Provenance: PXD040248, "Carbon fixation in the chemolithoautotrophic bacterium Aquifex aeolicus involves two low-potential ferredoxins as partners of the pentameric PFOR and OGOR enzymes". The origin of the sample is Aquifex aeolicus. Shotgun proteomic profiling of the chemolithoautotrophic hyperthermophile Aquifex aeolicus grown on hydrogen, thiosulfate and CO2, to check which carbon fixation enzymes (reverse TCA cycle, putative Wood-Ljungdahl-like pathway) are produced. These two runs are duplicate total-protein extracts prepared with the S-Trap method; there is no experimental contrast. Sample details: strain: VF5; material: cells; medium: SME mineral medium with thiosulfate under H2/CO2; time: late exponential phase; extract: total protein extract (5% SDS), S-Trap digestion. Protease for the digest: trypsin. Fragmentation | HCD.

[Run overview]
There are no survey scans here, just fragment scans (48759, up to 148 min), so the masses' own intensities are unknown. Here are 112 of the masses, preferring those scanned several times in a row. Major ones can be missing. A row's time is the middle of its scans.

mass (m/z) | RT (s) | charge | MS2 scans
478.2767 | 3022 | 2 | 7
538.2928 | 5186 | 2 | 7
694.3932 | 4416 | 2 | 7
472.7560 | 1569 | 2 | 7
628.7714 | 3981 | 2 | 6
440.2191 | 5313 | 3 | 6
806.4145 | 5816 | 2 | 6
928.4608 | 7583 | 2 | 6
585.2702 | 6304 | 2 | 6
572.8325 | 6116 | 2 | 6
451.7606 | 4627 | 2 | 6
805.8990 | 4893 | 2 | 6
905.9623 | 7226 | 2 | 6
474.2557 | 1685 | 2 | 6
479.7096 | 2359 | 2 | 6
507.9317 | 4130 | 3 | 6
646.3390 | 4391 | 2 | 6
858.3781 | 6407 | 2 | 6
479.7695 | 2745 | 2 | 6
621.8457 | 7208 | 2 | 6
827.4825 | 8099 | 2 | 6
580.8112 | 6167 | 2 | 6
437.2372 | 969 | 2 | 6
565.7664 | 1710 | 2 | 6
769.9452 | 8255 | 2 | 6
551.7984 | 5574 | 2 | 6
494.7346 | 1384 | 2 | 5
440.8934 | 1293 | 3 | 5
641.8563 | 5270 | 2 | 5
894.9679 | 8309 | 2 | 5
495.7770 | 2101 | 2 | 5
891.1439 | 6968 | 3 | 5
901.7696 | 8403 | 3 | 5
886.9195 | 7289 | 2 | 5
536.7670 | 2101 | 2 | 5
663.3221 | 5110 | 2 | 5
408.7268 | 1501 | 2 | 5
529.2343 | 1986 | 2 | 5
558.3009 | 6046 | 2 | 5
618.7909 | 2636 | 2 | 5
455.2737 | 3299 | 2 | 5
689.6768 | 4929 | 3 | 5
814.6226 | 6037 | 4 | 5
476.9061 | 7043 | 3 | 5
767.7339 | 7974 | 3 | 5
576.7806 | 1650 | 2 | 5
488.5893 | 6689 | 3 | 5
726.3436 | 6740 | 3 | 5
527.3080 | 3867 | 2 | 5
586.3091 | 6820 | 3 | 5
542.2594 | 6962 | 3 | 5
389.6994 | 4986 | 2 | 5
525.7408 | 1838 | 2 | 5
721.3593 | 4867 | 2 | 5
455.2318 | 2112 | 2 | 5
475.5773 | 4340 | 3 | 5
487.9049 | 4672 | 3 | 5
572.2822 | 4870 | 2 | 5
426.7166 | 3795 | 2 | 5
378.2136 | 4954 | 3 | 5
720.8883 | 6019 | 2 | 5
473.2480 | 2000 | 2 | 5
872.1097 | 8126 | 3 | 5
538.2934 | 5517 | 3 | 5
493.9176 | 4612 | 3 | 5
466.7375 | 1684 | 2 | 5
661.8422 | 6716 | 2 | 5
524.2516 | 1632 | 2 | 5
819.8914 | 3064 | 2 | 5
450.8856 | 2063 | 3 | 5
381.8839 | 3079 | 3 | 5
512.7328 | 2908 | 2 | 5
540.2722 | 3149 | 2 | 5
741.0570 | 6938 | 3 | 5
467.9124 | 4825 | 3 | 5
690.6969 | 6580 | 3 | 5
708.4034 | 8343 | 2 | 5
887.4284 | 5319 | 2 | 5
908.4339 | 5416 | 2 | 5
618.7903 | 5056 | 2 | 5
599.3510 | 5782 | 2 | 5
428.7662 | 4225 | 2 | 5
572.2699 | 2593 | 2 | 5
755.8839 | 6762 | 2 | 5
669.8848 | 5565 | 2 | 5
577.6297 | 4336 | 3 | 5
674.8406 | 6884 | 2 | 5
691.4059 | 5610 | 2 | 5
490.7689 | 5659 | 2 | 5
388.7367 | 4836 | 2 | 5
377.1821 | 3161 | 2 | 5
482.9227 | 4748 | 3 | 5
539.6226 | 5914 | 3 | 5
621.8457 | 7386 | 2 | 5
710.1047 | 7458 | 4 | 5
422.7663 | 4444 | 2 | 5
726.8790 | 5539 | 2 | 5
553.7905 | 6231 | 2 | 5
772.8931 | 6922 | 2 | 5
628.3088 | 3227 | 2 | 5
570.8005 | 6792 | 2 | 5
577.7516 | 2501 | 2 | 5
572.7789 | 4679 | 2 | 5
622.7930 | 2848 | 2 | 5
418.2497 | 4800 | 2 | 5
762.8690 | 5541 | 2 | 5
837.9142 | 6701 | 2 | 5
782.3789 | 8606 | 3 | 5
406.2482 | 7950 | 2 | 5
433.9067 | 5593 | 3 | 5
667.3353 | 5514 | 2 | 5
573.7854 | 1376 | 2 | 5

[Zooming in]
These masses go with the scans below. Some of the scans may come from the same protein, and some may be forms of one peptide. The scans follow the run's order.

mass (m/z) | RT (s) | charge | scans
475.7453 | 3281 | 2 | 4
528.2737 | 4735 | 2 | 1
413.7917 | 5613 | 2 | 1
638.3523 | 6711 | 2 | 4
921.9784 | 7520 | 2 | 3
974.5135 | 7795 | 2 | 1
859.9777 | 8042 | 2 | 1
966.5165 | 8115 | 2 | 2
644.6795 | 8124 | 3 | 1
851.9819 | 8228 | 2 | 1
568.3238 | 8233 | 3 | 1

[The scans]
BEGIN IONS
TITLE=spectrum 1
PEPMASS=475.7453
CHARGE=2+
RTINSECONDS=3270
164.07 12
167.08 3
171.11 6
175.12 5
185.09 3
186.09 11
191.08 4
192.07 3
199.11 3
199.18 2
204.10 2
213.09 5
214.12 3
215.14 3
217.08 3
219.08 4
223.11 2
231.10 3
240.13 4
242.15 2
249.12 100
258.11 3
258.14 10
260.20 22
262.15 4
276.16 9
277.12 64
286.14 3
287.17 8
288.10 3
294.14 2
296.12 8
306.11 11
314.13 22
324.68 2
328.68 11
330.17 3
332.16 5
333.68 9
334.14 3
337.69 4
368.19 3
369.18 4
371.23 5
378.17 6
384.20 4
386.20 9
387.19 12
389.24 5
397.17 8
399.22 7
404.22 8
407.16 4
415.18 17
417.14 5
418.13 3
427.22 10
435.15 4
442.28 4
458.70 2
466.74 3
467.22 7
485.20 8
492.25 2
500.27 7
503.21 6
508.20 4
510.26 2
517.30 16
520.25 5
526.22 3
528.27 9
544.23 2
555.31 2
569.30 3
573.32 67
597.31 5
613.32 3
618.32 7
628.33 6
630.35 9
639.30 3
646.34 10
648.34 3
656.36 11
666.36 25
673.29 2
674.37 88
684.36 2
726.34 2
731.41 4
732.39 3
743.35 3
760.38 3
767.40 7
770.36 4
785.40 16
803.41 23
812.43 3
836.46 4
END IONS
Leading candidate: FETPSEIK
Confidence in the match: 0.99
Protein: Probable 6-oxopurine nucleoside phosphorylase (aq_568, O66839)
Identified fragments: 249.12 a2, 674.37 y6, 573.32 y5, 277.12 b2, 803.41 y7, 260.20 y2, 314.13 int(PSE), 415.18 int(ETPS), 785.40 y7-H2O, 328.68 y6-H2O 2+, 656.36 y6-H2O, 427.22 int(PSEI), 287.17 y5 2+, 296.12 int(PSE-H2O), 171.11 int(TP-CO), 378.17 b3, 371.23 y3-H2O, 389.24 y3, 213.09 int(ET-H2O), 337.69 y6 2+, 330.17 int(SEI), 167.08 int(PS-H2O), 217.08 int(SE), 185.09 int(PS), 199.11 int(TP), 286.14 int(TPS), 466.74 parent-H2O 2+, 231.10 int(ET), 555.31 y5-H2O, 673.29 b6-H2O

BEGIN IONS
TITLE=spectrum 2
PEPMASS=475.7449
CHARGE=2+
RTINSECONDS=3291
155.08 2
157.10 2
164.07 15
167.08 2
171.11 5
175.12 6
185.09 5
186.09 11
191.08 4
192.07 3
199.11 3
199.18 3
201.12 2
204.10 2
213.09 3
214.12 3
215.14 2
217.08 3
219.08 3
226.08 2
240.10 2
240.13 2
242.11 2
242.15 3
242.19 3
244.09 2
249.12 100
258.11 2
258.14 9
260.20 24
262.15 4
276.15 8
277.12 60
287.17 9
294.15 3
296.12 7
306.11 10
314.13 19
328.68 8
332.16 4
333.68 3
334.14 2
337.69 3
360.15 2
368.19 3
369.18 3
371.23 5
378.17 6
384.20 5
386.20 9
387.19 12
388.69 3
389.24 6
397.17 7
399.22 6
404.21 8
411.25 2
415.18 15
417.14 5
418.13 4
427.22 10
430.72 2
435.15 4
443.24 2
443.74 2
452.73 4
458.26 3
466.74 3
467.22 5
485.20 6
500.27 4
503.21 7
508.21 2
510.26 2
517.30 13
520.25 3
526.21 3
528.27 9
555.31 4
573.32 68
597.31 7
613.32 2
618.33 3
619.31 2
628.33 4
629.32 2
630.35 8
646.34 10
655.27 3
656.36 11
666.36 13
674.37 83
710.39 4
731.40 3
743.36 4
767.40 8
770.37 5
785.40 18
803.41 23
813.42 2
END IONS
The same precursor as scan 1 and at about the same time. The peaks in common include that scan's b3, y2, y3, y5, y5 2+, y6, y6 2+ and y7.
Leading candidate: FETPSEIK
Confidence in the match: 0.99
Protein: Probable 6-oxopurine nucleoside phosphorylase (aq_568, O66839)
Identified fragments: 249.12 a2, 674.37 y6, 573.32 y5, 277.12 b2, 260.20 y2, 803.41 y7, 314.13 int(PSE), 785.40 y7-H2O, 415.18 int(ETPS), 656.36 y6-H2O, 427.22 int(PSEI), 287.17 y5 2+, 328.68 y6-H2O 2+, 296.12 int(PSE-H2O), 378.17 b3, 389.24 y3, 171.11 int(TP-CO), 371.23 y3-H2O, 185.09 int(PS), 555.31 y5-H2O, 466.74 parent-H2O 2+, 199.11 int(TP), 337.69 y6 2+, 217.08 int(SE), 458.26 y4-H2O, 242.19 y2-H2O, 157.10 int(PS-CO), 360.15 b3-H2O, 167.08 int(PS-H2O)

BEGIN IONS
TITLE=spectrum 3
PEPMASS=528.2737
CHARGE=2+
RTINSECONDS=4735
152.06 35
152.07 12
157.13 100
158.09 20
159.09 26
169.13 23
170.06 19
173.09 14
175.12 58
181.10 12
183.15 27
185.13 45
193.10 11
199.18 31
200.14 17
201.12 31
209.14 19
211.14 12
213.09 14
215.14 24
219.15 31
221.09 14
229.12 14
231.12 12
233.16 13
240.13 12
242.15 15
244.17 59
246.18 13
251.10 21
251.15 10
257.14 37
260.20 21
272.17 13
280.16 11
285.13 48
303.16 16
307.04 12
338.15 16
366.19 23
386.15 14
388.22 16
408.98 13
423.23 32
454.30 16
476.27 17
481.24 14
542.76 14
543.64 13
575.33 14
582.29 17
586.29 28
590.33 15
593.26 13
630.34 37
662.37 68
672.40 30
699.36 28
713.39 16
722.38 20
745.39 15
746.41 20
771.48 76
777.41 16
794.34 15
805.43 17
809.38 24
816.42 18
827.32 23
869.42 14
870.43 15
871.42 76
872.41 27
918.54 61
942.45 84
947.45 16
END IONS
Leading candidate: IAGDIYFEK
Confidence in the match: 0.99
Protein: Tetratricopeptide repeat protein (aq_1185, O67245)
Identified fragments: 157.13 a2, 942.45 y8, 871.42 y7, 285.13 y4-NH3 2+, 185.13 b2, 423.23 y3, 699.36 y5, 586.29 y4, 242.15 b3

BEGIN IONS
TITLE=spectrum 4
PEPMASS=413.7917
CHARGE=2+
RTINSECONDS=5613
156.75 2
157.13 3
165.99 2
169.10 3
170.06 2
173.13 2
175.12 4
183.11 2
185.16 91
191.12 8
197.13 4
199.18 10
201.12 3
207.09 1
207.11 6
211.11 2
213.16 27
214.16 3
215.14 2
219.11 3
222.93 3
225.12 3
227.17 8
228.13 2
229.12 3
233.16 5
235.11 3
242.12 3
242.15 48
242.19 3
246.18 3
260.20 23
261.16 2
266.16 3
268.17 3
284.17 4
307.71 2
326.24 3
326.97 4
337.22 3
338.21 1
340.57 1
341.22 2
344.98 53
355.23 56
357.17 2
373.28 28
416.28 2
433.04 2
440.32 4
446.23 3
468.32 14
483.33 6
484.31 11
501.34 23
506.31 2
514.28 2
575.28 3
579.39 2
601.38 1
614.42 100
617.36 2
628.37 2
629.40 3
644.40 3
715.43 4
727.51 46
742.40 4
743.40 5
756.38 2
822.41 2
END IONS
Leading candidate: VLIQILK
Confidence in the match: 0.99
Protein: Probable 6-oxopurine nucleoside phosphorylase (aq_568, O66839)
Identified fragments: 614.42 y5, 185.16 a2, 355.23 int(LIQ), 242.15 int(IQ), 727.51 y6, 373.28 y3, 213.16 b2, 501.34 y4, 260.20 y2, 468.32 int(LIQI), 484.31 y4-NH3, 199.18 int(LI-CO), 227.17 int(LI), 483.33 y4-H2O, 326.24 b3, 242.19 y2-H2O, 307.71 y5 2+

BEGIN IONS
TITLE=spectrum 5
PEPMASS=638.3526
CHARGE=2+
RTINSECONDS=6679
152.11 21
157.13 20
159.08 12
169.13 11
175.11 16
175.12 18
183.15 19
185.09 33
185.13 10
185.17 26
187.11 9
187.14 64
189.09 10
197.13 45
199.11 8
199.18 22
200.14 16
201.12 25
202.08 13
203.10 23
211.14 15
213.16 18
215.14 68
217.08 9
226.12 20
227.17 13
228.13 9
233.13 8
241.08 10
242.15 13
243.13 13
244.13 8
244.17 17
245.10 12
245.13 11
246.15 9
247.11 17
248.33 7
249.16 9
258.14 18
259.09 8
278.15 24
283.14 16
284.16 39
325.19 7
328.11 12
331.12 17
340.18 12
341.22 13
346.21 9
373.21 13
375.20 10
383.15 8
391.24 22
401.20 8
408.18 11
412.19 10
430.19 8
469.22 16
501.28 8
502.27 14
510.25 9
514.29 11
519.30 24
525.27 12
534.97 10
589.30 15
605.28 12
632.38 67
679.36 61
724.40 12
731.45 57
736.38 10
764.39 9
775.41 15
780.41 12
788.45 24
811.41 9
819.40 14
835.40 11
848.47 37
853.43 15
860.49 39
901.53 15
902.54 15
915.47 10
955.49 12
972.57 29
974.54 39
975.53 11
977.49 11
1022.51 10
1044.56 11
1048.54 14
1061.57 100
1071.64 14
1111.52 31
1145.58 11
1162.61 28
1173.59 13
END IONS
Leading candidate: LTSNEVIQLMK
Confidence in the match: 0.99
Protein: Probable 6-oxopurine nucleoside phosphorylase (aq_568, O66839)
Identified fragments: 1061.57 y9, 215.14 b2, 632.38 y5, 187.14 a2, 731.45 y6, 197.13 b2-H2O, 284.16 b3-H2O, 860.49 y7, 1162.61 y10, 278.15 y2, 519.30 y4, 391.24 y3, 331.12 int(SNE), 502.27 y4-NH3, 341.22 int(VIQ), 1145.58 y10-NH3, 501.28 y4-H2O, 430.19 int(SNEV)
Probable second peptide in the scan: KMPPYFEGGQTPLYMR/3 at m/z 638.98, with 175.12 y1, 469.22 y3, 679.36 y5, 780.41 y6, 1022.51 y9

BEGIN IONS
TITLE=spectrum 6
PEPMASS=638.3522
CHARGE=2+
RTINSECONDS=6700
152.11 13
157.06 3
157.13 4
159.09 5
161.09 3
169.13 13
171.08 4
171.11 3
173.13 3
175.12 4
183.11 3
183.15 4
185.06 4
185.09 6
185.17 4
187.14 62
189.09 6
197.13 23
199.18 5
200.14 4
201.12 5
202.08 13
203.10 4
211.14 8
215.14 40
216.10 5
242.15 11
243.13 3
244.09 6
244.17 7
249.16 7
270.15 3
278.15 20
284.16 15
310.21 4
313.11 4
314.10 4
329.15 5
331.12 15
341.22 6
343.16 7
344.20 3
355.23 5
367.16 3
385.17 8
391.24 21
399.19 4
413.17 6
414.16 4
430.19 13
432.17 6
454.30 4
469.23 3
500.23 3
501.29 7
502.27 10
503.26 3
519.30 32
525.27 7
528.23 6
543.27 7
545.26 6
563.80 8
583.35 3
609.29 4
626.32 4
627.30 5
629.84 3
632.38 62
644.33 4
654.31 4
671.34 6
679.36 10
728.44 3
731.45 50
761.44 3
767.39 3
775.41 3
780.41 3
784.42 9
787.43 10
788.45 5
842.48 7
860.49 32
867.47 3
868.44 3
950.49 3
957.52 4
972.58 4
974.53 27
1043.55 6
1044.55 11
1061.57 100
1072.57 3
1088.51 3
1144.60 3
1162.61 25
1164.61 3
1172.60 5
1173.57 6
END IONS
The same precursor as scan 5 and at about the same time. The peaks in common include scan 5's y2, y3, y4, y5, y6, y7, y9 and y10.
Leading candidate: LTSNEVIQLMK
Confidence in the match: 0.99
Protein: Probable 6-oxopurine nucleoside phosphorylase (aq_568, O66839)
Identified fragments: 1061.57 y9, 632.38 y5, 187.14 a2, 731.45 y6, 215.14 b2, 860.49 y7, 519.30 y4, 974.53 y8, 1162.61 y10, 197.13 b2-H2O, 391.24 y3, 278.15 y2, 331.12 int(SNE), 284.16 b3-H2O, 202.08 int(SN), 430.19 int(SNEV), 1044.55 y9-NH3, 242.15 int(IQ), 502.27 y4-NH3, 343.16 int(NEV), 842.48 y7-H2O, 545.26 b5, 341.22 int(VIQ), 432.17 int(TSNE), 244.09 int(NE), 528.23 b5-NH3, 189.09 int(TS), 1043.55 y9-H2O, 627.30 b6-NH3, 355.23 int(IQL), 216.10 int(NE-CO), 171.08 int(TS-H2O), 644.33 b6, 626.32 b6-H2O, 957.52 y8-NH3, 313.11 int(SNE-H2O), 454.30 int(VIQL), 399.19 b4-NH3, 161.09 int(TS-CO), 868.44 b8-NH3, 629.84 parent-NH3 2+, 1144.60 y10-H2O

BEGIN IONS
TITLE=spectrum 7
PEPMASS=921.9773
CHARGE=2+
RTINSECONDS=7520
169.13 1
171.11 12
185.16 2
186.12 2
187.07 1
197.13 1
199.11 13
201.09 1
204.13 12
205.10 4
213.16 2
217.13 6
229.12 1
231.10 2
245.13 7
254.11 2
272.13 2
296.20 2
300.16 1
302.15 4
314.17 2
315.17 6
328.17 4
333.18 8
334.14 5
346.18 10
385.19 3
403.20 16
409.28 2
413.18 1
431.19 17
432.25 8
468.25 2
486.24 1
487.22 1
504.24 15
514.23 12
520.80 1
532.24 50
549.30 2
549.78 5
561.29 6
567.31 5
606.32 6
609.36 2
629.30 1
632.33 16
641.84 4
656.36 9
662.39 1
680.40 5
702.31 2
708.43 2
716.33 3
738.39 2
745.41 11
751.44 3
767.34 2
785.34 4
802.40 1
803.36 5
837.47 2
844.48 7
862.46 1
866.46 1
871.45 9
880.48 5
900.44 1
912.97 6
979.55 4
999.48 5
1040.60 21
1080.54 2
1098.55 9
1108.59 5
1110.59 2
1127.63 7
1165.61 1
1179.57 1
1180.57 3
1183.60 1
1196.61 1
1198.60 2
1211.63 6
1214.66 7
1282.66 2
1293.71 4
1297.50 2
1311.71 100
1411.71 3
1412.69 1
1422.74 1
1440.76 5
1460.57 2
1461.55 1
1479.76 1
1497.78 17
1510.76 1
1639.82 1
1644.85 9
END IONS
Leading candidate: TPFGEPSSPVVIAEVEGK
Confidence in the match: 0.99
Protein: Probable 6-oxopurine nucleoside phosphorylase (aq_568, O66839)
Identified fragments: 1311.71 y13, 532.24 b5, 1040.60 y10, 1497.78 y15, 431.19 int(PFGE), 403.20 b4, 632.33 y6, 504.24 a5, 199.11 b2, 514.23 b5-H2O, 171.11 a2, 204.13 y2, 745.41 y7, 346.18 b3, 1098.55 b11, 871.45 y17 2+, 1644.85 y16, 656.36 y13 2+, 333.18 y3, 432.25 y4, 844.48 y8, 1214.66 y12, 1127.63 y11, 245.13 int(PF), 912.97 parent-H2O 2+, 217.13 int(PF-CO), 315.17 y3-H2O, 561.29 y5, 1211.63 b12, 999.48 b10, 803.36 b8, 1440.76 y14, 567.31 int(PSSPVV), 334.14 int(FGE), 302.15 int(PFG), 205.10 int(FG), 328.17 b3-H2O, 1293.71 y13-H2O, 785.34 b8-H2O, 385.19 b4-H2O, 1411.71 b14, 716.33 b7, 468.25 int(PSSPV), 185.16 int(VI-CO), 254.11 int(PSS-H2O), 213.16 int(VI), 1080.54 b11-H2O, 1282.66 b13, 609.36 int(PVVIAE), 314.17 int(IAE), 272.13 int(PSS), 186.12 y2-H2O, 296.20 int(PVV), 409.28 int(PVVI), 1422.74 y14-H2O, 229.12 int(EV), 201.09 int(AE), 187.07 int(GE), 1639.82 b16, 1479.76 y15-H2O, 629.30 b6, 520.80 y10 2+, 197.13 int(PV), 169.13 int(PV-CO), 300.16 int(AEV)

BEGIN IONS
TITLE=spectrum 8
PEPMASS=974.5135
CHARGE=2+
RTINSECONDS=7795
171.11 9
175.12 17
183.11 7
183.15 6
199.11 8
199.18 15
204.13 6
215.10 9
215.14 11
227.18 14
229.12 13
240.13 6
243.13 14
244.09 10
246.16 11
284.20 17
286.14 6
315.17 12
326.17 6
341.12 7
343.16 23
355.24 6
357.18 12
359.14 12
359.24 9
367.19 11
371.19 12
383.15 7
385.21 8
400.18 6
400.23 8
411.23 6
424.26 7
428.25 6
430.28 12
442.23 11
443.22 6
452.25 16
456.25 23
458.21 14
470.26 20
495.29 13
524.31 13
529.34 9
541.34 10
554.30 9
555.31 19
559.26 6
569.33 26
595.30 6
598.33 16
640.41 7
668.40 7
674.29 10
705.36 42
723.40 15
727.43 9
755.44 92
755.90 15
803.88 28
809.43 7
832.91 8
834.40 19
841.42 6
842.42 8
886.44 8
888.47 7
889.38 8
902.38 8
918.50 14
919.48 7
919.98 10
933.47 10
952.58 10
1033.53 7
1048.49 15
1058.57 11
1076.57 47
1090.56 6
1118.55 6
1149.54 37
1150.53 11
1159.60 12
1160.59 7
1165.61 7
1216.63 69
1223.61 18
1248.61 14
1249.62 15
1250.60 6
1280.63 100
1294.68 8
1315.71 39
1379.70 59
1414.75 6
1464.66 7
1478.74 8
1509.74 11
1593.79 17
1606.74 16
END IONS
Leading candidate: LLGADVVGM(ox)TGYPEVALAR
Confidence in the match: 0.99
Protein: Probable 6-oxopurine nucleoside phosphorylase (aq_568, O66839)
Identified fragments: 1280.63 y12, 755.44 y7, 1216.63 y12-CH4SO, 1379.70 y13, 1076.57 y10, 1315.71 y13-CH4SO, 569.33 b6, 343.16 int(GADV), 470.26 b5, 1223.61 y11, 284.20 b3, 175.12 y1, 1593.79 y15, 452.25 b5-H2O, 199.18 a2, 918.50 y8, 227.18 b2, 357.18 int(LGAD), 430.28 y4, 1159.60 y11-CH4SO, 371.19 int(DVVG), 246.16 y2, 1058.57 y10-H2O, 244.09 int(GAD), 541.34 a6, 359.24 y3, 529.34 y5, 385.21 int(ADVV), 832.91 y16 2+, 668.40 b7, 640.41 a7, 286.14 int(ADV), 326.17 int(PEV), 355.24 b4

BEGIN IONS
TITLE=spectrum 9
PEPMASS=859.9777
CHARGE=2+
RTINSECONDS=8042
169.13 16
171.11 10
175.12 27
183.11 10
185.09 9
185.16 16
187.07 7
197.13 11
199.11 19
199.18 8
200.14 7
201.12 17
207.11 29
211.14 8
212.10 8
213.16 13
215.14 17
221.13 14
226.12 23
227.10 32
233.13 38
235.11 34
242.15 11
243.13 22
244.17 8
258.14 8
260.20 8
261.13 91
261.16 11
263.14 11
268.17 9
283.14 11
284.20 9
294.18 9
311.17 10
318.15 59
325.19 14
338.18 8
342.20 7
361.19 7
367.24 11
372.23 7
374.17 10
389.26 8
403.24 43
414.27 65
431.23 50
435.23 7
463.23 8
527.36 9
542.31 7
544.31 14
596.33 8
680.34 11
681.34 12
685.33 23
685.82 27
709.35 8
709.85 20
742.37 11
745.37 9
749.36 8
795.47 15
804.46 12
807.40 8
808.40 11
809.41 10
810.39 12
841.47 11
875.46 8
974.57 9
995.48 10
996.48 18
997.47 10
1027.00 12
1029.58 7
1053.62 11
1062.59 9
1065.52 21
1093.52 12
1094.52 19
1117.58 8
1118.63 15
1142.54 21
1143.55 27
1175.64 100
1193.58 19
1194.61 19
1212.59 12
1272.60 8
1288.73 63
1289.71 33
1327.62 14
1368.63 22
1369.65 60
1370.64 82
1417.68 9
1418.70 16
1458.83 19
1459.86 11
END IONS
Leading candidate: M(ox)LGIIGGSGLYNLPGIK
Confidence in the match: 0.99
Protein: Probable 6-oxopurine nucleoside phosphorylase (aq_568, O66839)
Identified fragments: 1175.64 y12, 261.13 b2, 414.27 y4, 1288.73 y13, 318.15 b3, 431.23 b4, 403.24 a4, 233.13 a2, 1458.83 y15, 1118.63 y11, 544.31 b5, 325.19 int(NLP), 804.46 y7, 197.13 b2-CH4SO, 367.24 b4-CH4SO, 284.20 int(LGI), 974.57 y9, 268.17 int(LPG), 527.36 y5, 260.20 y2

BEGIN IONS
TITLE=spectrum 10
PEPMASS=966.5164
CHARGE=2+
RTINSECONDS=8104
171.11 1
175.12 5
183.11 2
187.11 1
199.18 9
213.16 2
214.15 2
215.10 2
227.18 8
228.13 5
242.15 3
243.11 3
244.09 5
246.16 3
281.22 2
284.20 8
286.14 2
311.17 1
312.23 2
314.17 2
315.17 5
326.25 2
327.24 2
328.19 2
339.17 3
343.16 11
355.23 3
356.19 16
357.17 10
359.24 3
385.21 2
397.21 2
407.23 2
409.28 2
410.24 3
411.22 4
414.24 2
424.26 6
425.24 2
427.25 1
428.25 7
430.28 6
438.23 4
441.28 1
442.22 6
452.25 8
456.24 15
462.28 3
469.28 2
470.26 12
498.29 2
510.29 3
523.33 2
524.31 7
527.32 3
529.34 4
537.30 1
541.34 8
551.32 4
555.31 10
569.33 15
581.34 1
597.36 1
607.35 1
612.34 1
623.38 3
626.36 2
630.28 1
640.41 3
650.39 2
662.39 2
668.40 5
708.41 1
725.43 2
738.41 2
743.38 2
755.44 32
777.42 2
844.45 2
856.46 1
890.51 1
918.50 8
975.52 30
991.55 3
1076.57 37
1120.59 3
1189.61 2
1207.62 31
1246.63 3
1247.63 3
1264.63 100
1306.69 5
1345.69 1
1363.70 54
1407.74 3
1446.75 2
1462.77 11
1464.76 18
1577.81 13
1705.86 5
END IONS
Relative to scan 8, this peptide measures about 15.99 Da lighter. Shared peaks include that scan's y1, y2, y3, y4, y5, y7, y8 and y10. Moved by the same mass: scan 8's y11 to 1207.62, y12 to 1264.63, y13 to 1363.70, y15 to 1577.81.
Leading candidate: LLGADVVGMTGYPEVALAR
Confidence in the match: 0.99
Protein: Probable 6-oxopurine nucleoside phosphorylase (aq_568, O66839)
Identified fragments: 1264.63 y12, 1363.70 y13, 1076.57 y10, 755.44 y7, 1207.62 y11, 975.52 y9, 569.33 b6, 1577.81 y15, 470.26 b5, 343.16 int(GADV), 1462.77 y14, 357.17 int(LGAD), 199.18 a2, 541.34 a6, 918.50 y8, 227.18 b2, 284.20 b3, 452.25 b5-H2O, 430.28 y4, 1705.86 y17, 244.09 int(GAD), 668.40 b7, 175.12 y1, 529.34 y5, 551.32 b6-H2O, 242.15 int(LGA), 640.41 a7, 510.29 int(PEVAL), 246.16 y2, 1247.63 y12-H2O isotope, 355.23 b4, 1246.63 y12-H2O, 359.24 y3, 327.24 a4, 314.17 int(DVV), 215.10 int(DV), 725.43 b8, 286.14 int(ADV), 385.21 int(ADVV), 397.21 int(PEVA), 738.41 y7-NH3, 1189.61 y11-H2O, 650.39 b7-H2O, 1345.69 y13-H2O, 187.11 int(DV-CO), 171.11 int(LG), 856.46 b9
Probable second peptide in the scan: LNQIGTVSETLDTVMLAK/2 at m/z 967.02, with 228.13 b2, 356.19 b3, 462.28 y4, 469.28 b4, 662.39 y6, 777.42 y7, 890.51 y8, 991.55 y9, 1120.59 y10, 1306.69 y12, 1407.74 y13, 1464.76 y14

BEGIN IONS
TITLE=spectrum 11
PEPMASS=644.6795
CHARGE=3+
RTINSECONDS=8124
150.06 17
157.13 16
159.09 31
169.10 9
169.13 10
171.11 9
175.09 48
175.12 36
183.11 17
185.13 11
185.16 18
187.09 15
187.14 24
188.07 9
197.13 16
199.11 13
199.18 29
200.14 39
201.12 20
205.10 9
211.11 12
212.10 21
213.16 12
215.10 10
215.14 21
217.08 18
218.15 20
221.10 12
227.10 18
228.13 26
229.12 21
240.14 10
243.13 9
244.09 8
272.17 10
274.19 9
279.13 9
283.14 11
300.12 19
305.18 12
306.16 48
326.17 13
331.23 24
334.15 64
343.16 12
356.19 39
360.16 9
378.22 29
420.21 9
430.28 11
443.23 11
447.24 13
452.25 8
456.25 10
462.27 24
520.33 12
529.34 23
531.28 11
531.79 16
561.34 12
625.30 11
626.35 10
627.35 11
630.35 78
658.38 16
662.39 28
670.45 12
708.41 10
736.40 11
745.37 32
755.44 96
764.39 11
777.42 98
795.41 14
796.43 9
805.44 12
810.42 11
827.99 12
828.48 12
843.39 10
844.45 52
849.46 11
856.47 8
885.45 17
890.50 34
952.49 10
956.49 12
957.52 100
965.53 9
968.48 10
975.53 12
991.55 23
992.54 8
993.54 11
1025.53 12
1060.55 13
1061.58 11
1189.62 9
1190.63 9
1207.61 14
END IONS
Same neutral mass as scan 10, at another charge and at about the same time. Recurring here: that scan's b9, y1, y4, y5, y7, y9 and y11.
Leading candidate: LLGADVVGMTGYPEVALAR
Confidence in the match: 0.90
Protein: Probable 6-oxopurine nucleoside phosphorylase (aq_568, O66839)
Identified fragments: 755.44 y7, 175.12 y1, 378.22 y7 2+, 199.18 a2, 529.34 y5, 658.38 y6, 1207.61 y11, 975.53 y9, 430.28 y4, 1189.62 y11-H2O, 856.47 b9, 452.25 b5-H2O
Probable second peptide in the scan: LNQIGTVSETLDTVMLAK/3 at m/z 645.02, with 218.15 y2, 228.13 b2, 331.23 y3, 356.19 b3, 462.27 y4, 627.35 b6, 662.39 y6, 777.42 y7, 890.50 y8, 991.55 y9

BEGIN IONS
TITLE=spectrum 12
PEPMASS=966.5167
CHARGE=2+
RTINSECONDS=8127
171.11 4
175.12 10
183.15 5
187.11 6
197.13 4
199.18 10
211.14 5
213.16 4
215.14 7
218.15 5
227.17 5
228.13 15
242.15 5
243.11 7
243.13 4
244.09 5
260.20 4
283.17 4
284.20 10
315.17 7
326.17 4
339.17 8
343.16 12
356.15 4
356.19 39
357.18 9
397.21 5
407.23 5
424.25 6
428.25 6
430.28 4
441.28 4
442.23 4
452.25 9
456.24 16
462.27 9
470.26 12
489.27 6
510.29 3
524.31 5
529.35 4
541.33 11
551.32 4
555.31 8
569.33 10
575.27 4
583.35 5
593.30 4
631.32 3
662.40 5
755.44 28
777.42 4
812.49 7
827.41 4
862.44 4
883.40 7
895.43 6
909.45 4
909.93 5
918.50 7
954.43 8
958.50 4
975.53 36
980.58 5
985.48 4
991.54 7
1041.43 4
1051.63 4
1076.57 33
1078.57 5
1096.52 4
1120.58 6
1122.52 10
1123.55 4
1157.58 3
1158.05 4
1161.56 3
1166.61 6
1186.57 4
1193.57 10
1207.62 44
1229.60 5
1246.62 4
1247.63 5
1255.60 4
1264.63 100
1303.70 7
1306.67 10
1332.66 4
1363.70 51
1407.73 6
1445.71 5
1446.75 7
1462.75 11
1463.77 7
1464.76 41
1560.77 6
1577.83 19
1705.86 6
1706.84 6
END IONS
Same precursor as scan 10 and at about the same time. Recurring here: scan 10's y7, y8, y9, y10, y11, y12, y13 and y17.
Leading candidate: LLGADVVGMTGYPEVALAR
Confidence in the match: 0.99
Protein: Probable 6-oxopurine nucleoside phosphorylase (aq_568, O66839)
Identified fragments: 1264.63 y12, 1363.70 y13, 1207.62 y11, 975.53 y9, 1076.57 y10, 755.44 y7, 470.26 b5, 343.16 int(GADV), 541.33 a6, 569.33 b6, 284.20 b3, 199.18 a2, 175.12 y1, 452.25 b5-H2O, 357.18 int(LGAD), 918.50 y8, 1705.86 y17, 1560.77 y15-NH3, 1247.63 y12-H2O isotope, 242.15 int(LGA), 244.09 int(GAD), 397.21 int(PEVA), 227.17 b2, 171.11 int(LG), 529.35 y5, 430.28 y4, 1246.62 y12-H2O, 958.50 y9-NH3, 551.32 b6-H2O, 326.17 int(PEV), 510.29 int(PEVAL)

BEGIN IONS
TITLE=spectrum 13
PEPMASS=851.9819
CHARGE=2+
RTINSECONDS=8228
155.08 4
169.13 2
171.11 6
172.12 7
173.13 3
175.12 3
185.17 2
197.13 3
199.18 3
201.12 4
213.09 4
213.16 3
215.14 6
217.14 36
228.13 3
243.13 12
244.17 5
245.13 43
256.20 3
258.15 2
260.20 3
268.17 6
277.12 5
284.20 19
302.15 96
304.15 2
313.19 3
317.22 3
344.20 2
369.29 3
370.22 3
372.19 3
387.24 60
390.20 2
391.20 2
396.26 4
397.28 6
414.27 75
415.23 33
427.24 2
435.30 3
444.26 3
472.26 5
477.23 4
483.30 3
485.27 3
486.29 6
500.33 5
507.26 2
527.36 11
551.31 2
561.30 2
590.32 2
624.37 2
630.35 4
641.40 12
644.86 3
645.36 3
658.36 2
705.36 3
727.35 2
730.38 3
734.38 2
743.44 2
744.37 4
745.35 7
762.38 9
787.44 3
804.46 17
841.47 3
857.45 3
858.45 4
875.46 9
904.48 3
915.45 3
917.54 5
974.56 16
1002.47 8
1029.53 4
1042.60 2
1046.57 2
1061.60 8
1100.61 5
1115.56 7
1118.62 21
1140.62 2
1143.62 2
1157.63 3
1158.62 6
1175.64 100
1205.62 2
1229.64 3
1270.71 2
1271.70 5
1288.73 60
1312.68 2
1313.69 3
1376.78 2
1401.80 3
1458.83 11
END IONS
Compared with scan 9, this peptide measures about 15.99 Da lighter. Recurring here: scan 9's y4, y5, y7, y9, y11, y12, y13 and y15. Shifted by that mass: that scan's b2 to 245.13, b3 to 302.15.
Leading candidate: MLGIIGGSGLYNLPGIK
Confidence in the match: 0.99
Protein: Probable 6-oxopurine nucleoside phosphorylase (aq_568, O66839)
Identified fragments: 1175.64 y12, 302.15 b3, 414.27 y4, 1288.73 y13, 245.13 b2, 217.14 a2, 1118.62 y11, 284.20 int(LGI), 804.46 y7, 974.56 y9, 641.40 y6, 527.36 y5, 1458.83 y15, 1061.60 y10, 397.28 int(LGII), 171.11 int(LG), 268.17 int(LPG), 1100.61 y11-H2O, 917.54 y8, 396.26 y4-H2O, 155.08 int(PG), 317.22 y3, 260.20 y2, 1157.63 y12-H2O, 787.44 y7-NH3, 228.13 int(NL), 645.36 y13 2+ isotope, 1401.80 y14, 644.86 y13 2+, 1270.71 y13-H2O, 624.37 y6-NH3, 391.20 int(LYN), 258.15 int(SGL)
Probable second peptide in the scan: SLFEILSNAEDPIEK/2 at m/z 852.94, with 201.12 b2, 477.23 b4, 486.29 y4, 590.32 b5, 904.48 b8, 1002.47 y9, 1115.56 y10

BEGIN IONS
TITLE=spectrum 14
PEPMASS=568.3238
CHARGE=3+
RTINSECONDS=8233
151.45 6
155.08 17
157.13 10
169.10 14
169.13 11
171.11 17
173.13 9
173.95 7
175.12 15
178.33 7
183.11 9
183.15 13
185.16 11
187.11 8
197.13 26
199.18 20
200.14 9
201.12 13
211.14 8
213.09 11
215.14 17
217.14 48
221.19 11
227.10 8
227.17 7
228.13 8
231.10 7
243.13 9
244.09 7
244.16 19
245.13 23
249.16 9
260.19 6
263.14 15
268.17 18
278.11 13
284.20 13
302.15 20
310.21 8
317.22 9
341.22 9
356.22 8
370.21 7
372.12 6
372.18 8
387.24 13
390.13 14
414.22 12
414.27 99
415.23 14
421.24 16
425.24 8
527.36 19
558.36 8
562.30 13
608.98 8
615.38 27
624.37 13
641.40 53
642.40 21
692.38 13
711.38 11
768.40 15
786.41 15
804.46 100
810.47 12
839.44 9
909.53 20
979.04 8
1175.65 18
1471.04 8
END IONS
Same neutral mass as scan 13, at another charge and at about the same time. Recurring here: that scan's b3, y2, y3, y4, y5, y6, y7 and y12.
Leading candidate: MLGIIGGSGLYNLPGIK
Confidence in the match: 0.99
Protein: Probable 6-oxopurine nucleoside phosphorylase (aq_568, O66839)
Identified fragments: 804.46 y7, 414.27 y4, 641.40 y6, 217.14 a2, 245.13 b2, 199.18 int(II-CO), 302.15 b3, 527.36 y5, 268.17 int(LPG), 1175.65 y12, 171.11 int(LG), 155.08 int(PG), 786.41 b9, 768.40 b9-H2O, 415.23 b4, 278.11 int(YN), 284.20 int(LGI), 183.15 int(LP-CO), 387.24 a4, 624.37 y6-NH3, 711.38 b8-H2O, 341.22 int(GIIG), 317.22 y3, 200.14 int(NL-CO), 211.14 int(LP), 228.13 int(NL), 227.17 int(II), 260.19 y2

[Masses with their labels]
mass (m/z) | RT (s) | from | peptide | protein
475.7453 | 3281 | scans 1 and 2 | FETPSEIK | aq_568
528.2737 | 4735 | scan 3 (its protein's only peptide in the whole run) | IAGDIYFEK | Tetratricopeptide repeat protein (O67245) (rests on one peptide)
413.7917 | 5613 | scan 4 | VLIQILK | aq_568
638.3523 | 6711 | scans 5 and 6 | LTSNEVIQLMK | aq_568
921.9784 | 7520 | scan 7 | TPFGEPSSPVVIAEVEGK | aq_568
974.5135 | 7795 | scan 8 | LLGADVVGM(ox)TGYPEVALAR | aq_568
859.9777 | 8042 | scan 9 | M(ox)LGIIGGSGLYNLPGIK | aq_568
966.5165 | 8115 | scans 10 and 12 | LLGADVVGMTGYPEVALAR | aq_568
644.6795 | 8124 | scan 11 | LLGADVVGMTGYPEVALAR | aq_568
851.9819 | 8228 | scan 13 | MLGIIGGSGLYNLPGIK | aq_568
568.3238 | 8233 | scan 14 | MLGIIGGSGLYNLPGIK | aq_568

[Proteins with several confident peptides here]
- Scans 1, 2, 4, 5, 6, 7, 8, 9, 10, 11, 12, 13 and 14: 6 peptides of Probable 6-oxopurine nucleoside phosphorylase (aq_568, O66839). These scans cover residues 1-17, 26-43, 154-160, 180-187, 191-209 and 233-243 of its 277 residues.